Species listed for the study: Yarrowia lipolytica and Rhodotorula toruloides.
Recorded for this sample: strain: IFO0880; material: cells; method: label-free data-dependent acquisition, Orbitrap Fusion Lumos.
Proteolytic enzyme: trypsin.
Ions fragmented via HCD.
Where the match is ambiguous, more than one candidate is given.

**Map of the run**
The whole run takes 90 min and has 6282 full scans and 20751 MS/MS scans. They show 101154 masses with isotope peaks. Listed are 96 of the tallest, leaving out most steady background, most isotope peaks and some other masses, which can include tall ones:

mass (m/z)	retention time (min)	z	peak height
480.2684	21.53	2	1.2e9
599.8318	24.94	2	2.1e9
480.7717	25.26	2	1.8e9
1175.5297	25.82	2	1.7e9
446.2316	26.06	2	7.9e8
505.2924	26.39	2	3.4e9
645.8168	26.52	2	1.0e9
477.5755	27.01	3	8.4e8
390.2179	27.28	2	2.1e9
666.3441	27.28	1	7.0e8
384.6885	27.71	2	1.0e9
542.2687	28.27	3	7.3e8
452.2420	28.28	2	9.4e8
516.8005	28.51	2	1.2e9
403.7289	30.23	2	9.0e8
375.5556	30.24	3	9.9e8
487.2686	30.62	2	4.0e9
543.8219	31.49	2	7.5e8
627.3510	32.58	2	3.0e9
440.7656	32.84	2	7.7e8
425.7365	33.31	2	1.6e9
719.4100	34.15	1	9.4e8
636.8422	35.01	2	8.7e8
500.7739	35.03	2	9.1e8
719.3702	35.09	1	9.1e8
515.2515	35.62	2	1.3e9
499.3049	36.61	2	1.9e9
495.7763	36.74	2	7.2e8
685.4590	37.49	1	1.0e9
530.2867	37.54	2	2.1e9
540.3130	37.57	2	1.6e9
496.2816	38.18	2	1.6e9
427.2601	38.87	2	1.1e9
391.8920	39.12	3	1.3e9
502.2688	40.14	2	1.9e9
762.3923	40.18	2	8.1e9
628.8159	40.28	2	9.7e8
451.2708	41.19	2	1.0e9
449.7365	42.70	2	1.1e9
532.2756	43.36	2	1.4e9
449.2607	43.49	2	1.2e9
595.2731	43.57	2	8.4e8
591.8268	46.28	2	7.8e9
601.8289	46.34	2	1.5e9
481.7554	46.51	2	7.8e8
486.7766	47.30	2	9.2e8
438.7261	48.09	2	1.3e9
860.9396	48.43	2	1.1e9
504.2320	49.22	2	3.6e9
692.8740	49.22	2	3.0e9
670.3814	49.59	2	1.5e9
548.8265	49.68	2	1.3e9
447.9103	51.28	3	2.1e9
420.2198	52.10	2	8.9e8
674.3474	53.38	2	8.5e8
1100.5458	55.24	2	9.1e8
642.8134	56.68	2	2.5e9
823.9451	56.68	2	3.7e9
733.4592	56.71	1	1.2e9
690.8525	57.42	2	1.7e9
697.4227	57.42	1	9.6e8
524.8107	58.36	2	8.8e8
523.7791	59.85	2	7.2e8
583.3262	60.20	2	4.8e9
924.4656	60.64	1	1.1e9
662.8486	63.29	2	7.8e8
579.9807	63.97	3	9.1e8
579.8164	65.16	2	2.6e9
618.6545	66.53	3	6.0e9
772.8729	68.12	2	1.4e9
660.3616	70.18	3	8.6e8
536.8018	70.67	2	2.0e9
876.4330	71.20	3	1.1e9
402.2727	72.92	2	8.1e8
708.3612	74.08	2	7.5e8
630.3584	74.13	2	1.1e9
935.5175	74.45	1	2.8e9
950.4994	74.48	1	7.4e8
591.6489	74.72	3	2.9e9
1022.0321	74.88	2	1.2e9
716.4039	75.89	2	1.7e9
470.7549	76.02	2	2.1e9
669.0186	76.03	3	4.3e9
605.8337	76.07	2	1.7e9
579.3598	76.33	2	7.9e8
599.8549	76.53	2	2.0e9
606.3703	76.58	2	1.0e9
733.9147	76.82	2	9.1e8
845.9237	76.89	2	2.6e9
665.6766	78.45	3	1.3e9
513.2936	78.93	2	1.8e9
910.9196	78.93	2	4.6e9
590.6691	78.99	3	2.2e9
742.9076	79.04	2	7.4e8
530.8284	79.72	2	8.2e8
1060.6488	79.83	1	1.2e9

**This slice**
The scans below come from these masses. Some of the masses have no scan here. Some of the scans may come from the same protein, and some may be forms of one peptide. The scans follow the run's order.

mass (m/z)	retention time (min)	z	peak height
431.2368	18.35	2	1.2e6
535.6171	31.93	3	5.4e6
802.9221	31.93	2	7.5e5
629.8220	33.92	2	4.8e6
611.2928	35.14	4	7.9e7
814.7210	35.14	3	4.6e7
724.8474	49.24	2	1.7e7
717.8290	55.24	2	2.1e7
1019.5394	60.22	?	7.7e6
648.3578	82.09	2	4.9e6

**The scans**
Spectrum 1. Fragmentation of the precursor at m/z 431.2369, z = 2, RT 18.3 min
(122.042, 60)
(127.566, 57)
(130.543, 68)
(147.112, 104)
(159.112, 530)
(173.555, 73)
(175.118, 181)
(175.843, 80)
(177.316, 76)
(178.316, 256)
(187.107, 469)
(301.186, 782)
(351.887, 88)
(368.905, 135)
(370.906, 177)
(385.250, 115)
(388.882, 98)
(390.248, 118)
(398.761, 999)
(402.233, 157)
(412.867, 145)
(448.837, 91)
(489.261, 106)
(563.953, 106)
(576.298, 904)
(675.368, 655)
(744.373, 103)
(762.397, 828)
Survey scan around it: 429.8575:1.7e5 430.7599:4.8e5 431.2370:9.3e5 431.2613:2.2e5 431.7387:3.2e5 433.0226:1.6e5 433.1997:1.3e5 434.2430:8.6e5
Likeliest peptide: VSVSSTPGK
Certainty: firm
Other contenders: none
Protein: CP-type G domain-containing protein (AAT19DRAFT_14363, A0A2T0ABG4)
Assigned peaks: y1 (147.112), a2 (159.112), b2 (187.107), y3 (301.186), y4 (402.233), y5 (489.261), y6 (576.298), y7 (675.368), y8 (762.397)

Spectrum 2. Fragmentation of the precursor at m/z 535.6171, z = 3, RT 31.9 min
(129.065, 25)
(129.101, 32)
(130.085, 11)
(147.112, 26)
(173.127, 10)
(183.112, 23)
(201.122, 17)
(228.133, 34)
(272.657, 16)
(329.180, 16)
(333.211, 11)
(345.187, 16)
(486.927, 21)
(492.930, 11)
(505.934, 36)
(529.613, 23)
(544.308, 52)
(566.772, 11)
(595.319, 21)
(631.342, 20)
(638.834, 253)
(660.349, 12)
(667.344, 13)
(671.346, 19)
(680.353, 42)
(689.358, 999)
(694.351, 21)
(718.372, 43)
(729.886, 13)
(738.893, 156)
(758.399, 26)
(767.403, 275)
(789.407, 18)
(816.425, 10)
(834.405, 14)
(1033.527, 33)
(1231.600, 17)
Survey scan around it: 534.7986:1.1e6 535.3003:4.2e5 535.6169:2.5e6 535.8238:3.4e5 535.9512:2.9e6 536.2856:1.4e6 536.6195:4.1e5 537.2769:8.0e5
Likeliest peptide: AGVTSRPFASSPNSVK
Certainty: firm
Other contenders: none
Protein: GDP-fucose protein O-fucosyltransferase family protein (AAT19DRAFT_11312, A0A2S9ZXW1)
Assigned peaks: b2 (129.065), y1-18 (129.101), y1-17 (130.085), y1 (147.112), VT-28 internal (173.127), VT-18 internal (183.112), VT internal (201.122), b3 (228.133), y5^2 (272.657), b4 (329.180), y3 (333.211), TSR internal (345.187), y14^3 (492.930), precursor-18^3 (529.613), y5 (544.308), y11^2 (595.319), y6 (631.342), y12^2 (638.834), y13-18^2 (680.353), y13^2 (689.358), y7 (718.372), y14-18^2 (729.886), y14^2 (738.893), y15-18^2 (758.399), y15^2 (767.403), y8 (789.407), b8 (816.425), y10 (1033.527)

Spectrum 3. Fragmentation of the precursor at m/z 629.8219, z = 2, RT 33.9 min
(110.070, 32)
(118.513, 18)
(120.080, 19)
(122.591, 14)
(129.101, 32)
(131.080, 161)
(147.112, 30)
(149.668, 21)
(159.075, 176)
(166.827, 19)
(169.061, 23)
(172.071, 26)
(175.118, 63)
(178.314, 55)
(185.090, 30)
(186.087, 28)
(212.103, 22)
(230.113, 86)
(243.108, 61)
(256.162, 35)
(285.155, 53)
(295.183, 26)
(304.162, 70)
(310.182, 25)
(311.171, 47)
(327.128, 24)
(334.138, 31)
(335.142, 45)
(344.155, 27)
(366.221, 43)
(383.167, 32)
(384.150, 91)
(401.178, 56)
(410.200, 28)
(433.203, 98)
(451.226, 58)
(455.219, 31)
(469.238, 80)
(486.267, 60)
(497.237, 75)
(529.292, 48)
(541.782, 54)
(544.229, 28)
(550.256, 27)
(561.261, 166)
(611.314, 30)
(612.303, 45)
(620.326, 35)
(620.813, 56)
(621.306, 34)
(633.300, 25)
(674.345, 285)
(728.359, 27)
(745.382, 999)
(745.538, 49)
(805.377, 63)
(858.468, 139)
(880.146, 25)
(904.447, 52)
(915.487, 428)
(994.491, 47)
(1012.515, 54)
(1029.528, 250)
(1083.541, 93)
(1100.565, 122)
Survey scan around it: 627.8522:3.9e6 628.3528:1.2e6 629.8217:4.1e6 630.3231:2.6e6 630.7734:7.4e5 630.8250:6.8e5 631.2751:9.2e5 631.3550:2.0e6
Likeliest peptide: SAANGIALQEER
Certainty: firm
Other contenders: none
Protein: CP-type G domain-containing protein (AAT19DRAFT_14363, A0A2T0ABG4)
Assigned peaks: a2 (131.080), b2 (159.075), NG internal (172.071), y1 (175.118), AN internal (186.087), b3-18 (212.103), b3 (230.113), ANG internal (243.108), NGI internal (285.155), y2 (304.162), b4-17 (327.128), b4 (344.155), b5-18 (383.167), b5-17 (384.150), b5 (401.178), y3 (433.203), b6-17 (497.237), y10-18^2 (541.782), y4-17 (544.229), y4 (561.261), precursor-18^2 (620.813), precursor-17^2 (621.306), y5 (674.345), y6-17 (728.359), y6 (745.382), y7 (858.468), y8 (915.487), y9 (1029.528), y10-17 (1083.541), y10 (1100.565)

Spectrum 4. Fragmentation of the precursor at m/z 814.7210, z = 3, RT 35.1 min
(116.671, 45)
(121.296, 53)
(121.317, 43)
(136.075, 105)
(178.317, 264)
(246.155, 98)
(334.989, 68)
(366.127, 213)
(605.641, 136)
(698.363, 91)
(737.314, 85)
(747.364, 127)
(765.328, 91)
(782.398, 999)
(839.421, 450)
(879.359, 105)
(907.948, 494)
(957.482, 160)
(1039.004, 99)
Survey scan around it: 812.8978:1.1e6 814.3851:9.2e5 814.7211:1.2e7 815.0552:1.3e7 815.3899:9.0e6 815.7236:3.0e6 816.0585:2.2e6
Likeliest peptide: SDYYVHNPAAAAAGAPGGGRPSEAR
Certainty: good
Other contenders: none
Protein: CP-type G domain-containing protein (AAT19DRAFT_14363, A0A2T0ABG4)
Assigned peaks: Imm-Y (136.075), y2 (246.155), b3 (366.127), y23^3 (747.364), y18^2 (782.398), y19^2 (839.421), b7 (879.359), y20^2 (907.948), y21^2 (957.482), y22^2 (1039.004)

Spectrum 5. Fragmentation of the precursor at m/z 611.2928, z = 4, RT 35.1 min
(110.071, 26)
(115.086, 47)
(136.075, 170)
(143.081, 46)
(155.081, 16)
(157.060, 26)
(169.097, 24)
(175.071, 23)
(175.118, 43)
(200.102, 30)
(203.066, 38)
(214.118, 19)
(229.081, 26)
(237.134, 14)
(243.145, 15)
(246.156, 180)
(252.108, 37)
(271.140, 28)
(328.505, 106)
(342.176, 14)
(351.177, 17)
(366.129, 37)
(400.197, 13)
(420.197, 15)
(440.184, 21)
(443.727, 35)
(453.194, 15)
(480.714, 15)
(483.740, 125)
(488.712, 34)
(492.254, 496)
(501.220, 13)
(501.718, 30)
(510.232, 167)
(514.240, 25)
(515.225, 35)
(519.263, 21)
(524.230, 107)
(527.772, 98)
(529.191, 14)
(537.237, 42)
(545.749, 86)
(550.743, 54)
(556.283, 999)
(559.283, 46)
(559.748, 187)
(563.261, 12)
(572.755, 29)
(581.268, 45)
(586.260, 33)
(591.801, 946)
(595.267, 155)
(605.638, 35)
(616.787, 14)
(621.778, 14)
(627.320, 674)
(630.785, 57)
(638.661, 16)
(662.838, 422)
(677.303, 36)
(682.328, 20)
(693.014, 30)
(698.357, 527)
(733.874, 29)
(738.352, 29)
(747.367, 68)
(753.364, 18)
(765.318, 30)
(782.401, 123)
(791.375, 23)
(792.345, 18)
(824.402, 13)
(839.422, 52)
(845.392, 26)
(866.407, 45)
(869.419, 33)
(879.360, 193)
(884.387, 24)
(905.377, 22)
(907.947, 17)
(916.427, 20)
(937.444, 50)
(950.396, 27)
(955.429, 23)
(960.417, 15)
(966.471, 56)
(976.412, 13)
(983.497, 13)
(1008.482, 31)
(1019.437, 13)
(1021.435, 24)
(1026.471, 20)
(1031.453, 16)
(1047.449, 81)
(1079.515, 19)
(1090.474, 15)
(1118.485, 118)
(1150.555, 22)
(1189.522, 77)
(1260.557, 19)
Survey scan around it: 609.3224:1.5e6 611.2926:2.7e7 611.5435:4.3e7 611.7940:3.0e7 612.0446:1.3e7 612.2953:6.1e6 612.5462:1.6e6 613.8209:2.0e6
Same neutral mass as scan 4, in a different charge state and at about the same time. The peaks in common include scan 4's b3, b7, y2, y18^2, y19^2, y20^2 and y23^3.
Likeliest peptide: SDYYVHNPAAAAAGAPGGGRPSEAR
Certainty: firm
Other contenders: none
Protein: CP-type G domain-containing protein (AAT19DRAFT_14363, A0A2T0ABG4)
Assigned peaks: Imm-H (110.071), AA-28 internal (115.086), Imm-Y (136.075), AA internal (143.081), PG internal (155.081), PA internal (169.097), a2 (175.071), y1 (175.118), AAG internal (200.102), b2 (203.066), AAA internal (214.118), VH internal (237.134), y2 (246.156), HN internal (252.108), y5-18^2 (271.140), y10^3 (328.505), VHN internal (351.177), b3 (366.129), YVH internal (400.197), HNPA internal (420.197), b7^2 (440.184), y9^2 (443.727), y10-17^2 (483.740), b8^2 (488.712), y10^2 (492.254), YVHN internal (514.240), b9-18^2 (515.225), y11-17^2 (519.263), b9^2 (524.230), y11^2 (527.772), b4 (529.191), b10-18^2 (550.743), y12^2 (556.283), y5 (559.283), b10^2 (559.748), YYVH internal (563.261), b11-18^2 (586.260), y13^2 (591.801), b11^2 (595.267), y20^3 (605.638), b12-18^2 (621.778), y14^2 (627.320), b12^2 (630.785), y21^3 (638.661), y15^2 (662.838), y22^3 (693.014), y16^2 (698.357), y17^2 (733.874), y23^3 (747.367), b6 (765.318), y18^2 (782.401), y19^2 (839.422), y9-17 (869.419), b7 (879.360), y20^2 (907.947), y10-17 (966.471), b8 (976.412), y10 (983.497), b9 (1047.449), b10 (1118.485), b11 (1189.522), b12 (1260.557)

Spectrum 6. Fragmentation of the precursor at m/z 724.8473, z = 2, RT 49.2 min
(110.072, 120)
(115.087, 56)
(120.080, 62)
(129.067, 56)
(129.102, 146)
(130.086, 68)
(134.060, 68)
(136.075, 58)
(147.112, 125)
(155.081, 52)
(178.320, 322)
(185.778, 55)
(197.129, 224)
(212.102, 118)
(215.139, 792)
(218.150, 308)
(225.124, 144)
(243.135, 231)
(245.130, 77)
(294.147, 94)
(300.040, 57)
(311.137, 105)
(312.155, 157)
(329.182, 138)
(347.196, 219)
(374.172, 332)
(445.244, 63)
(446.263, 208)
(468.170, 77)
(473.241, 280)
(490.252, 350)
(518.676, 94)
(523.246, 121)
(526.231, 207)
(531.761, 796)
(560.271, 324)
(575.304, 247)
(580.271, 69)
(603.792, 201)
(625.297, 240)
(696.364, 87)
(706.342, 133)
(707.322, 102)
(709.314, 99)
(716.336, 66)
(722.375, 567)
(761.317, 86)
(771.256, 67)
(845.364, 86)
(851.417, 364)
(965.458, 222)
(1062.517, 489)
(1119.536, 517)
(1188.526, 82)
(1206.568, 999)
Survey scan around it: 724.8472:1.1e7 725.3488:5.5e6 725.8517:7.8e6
Likeliest peptide: ELSGPNEFEVEAK
Certainty: firm
Other contenders: none
Protein: Calcium-transporting ATPase (FGENESH: predicted gene_2.457, A0A0K3C9U8)
Assigned peaks: Imm-F (120.080), y1-18 (129.102), y1-17 (130.086), y1 (147.112), GP internal (155.081), PN internal (212.102), a2 (215.139), y2 (218.150), b2-18 (225.124), b2 (243.135), b3-18 (312.155), y3-18 (329.182), y3 (347.196), y4 (446.263), y9-17^2 (523.246), y9^2 (531.761), y10^2 (560.271), y5 (575.304), b6-18 (580.271), y11^2 (603.792), b7-18 (709.314), precursor-17^2 (716.336), y6 (722.375), y7 (851.417), y8 (965.458), y9 (1062.517), y10 (1119.536), y11 (1206.568)

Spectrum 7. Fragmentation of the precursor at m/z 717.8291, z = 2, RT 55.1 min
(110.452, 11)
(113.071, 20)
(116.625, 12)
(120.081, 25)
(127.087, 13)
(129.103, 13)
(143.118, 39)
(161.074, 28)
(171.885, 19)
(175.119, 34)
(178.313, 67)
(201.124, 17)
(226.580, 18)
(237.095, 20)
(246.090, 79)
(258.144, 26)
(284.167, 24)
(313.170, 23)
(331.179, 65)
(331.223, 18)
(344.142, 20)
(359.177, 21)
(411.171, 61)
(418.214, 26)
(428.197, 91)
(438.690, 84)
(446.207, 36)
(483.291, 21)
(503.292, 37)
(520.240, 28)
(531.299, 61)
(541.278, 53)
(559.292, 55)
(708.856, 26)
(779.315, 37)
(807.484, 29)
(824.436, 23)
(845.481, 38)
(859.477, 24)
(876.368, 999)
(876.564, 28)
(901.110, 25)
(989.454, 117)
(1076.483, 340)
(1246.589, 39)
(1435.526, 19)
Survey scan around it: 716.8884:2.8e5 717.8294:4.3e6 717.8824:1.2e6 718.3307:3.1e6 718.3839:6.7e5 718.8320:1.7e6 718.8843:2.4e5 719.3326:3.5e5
Likeliest peptide: GMGISLPGSDESER
Certainty: firm
Other contenders: none
Protein: CP-type G domain-containing protein (AAT19DRAFT_14363, A0A2T0ABG4)
Assigned peaks: a2 (161.074), y1 (175.119), IS internal (201.124), b3 (246.090), GIS internal (258.144), a4 (331.179), b4 (359.177), a5 (418.214), b5-18 (428.197), y8^2 (438.690), b5 (446.207), y4 (520.240), a6 (531.299), b6-18 (541.278), b6 (559.292), y7 (779.315), y8 (876.368), y9 (989.454), y10 (1076.483), y12 (1246.589)

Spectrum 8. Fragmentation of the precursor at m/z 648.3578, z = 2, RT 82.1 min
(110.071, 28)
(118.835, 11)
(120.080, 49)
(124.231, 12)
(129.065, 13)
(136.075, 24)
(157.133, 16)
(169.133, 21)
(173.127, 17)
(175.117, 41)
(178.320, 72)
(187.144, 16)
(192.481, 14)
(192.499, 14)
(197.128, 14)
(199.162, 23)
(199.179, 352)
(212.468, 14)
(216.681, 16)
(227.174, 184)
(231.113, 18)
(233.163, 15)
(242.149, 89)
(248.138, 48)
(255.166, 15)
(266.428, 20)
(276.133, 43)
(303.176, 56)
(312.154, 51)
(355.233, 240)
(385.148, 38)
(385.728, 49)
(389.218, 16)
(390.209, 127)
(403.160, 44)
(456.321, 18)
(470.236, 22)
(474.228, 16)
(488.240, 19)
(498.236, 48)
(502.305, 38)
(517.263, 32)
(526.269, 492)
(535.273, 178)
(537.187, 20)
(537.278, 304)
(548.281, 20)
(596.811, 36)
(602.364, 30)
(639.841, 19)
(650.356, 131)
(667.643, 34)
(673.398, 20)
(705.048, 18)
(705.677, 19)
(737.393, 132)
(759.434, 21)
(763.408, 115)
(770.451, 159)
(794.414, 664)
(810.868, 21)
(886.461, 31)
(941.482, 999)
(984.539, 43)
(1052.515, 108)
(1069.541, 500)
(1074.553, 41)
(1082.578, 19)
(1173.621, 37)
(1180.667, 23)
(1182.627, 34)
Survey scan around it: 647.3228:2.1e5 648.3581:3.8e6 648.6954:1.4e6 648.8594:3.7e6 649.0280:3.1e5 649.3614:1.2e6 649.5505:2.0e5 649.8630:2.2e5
Likeliest peptide: LLQFGSLFSGAR
Certainty: firm
Other contenders: none
Protein: GDP-fucose protein O-fucosyltransferase family protein (AAT19DRAFT_11312, A0A2S9ZXW1)
Assigned peaks: Imm-F (120.080), GA internal (129.065), y1 (175.117), a2 (199.179), b2 (227.174), LQ internal (242.149), QF-28 internal (248.138), QF internal (276.133), y3 (303.176), b3 (355.233), LQF internal (389.218), y4 (390.209), b4 (502.305), y10-18^2 (526.269), y10^2 (535.273), y5 (537.278), precursor-17^2 (639.841), y6 (650.356), y7 (737.393), b7 (759.434), y8 (794.414), y9 (941.482), y10-17 (1052.515), y10 (1069.541), y11 (1182.627)

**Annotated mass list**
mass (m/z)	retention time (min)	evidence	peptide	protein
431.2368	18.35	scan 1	VSVSSTPGK	CP-type G domain-containing protein (A0A2T0ABG4)
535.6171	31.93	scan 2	AGVTSRPFASSPNSVK	GDP-fucose protein O-fucosyltransferase family protein (A0A2S9ZXW1)
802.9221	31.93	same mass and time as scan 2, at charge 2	AGVTSRPFASSPNSVK	GDP-fucose protein O-fucosyltransferase family protein (A0A2S9ZXW1)
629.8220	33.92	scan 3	SAANGIALQEER	CP-type G domain-containing protein (A0A2T0ABG4)
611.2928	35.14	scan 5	SDYYVHNPAAAAAGAPGGGRPSEAR	CP-type G domain-containing protein (A0A2T0ABG4)
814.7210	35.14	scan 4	SDYYVHNPAAAAAGAPGGGRPSEAR	CP-type G domain-containing protein (A0A2T0ABG4)
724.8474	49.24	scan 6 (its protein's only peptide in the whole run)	ELSGPNEFEVEAK	Calcium-transporting ATPase (A0A0K3C9U8) (rests on one peptide)
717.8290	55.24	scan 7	GMGISLPGSDESER	CP-type G domain-containing protein (A0A2T0ABG4)
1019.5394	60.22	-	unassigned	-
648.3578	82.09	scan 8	LLQFGSLFSGAR	GDP-fucose protein O-fucosyltransferase family protein (A0A2S9ZXW1)

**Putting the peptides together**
- Scans 1, 3, 4, 5 and 7: 4 peptides of CP-type G domain-containing protein (AAT19DRAFT_14363, A0A2T0ABG4). These scans cover residues 269-280, 359-372, 428-436 and 605-629 of its 689 residues.
- Scans 2 and 8: 2 peptides of GDP-fucose protein O-fucosyltransferase family protein (AAT19DRAFT_11312, A0A2S9ZXW1). These scans cover residues 321-336 and 437-448 of its 757 residues.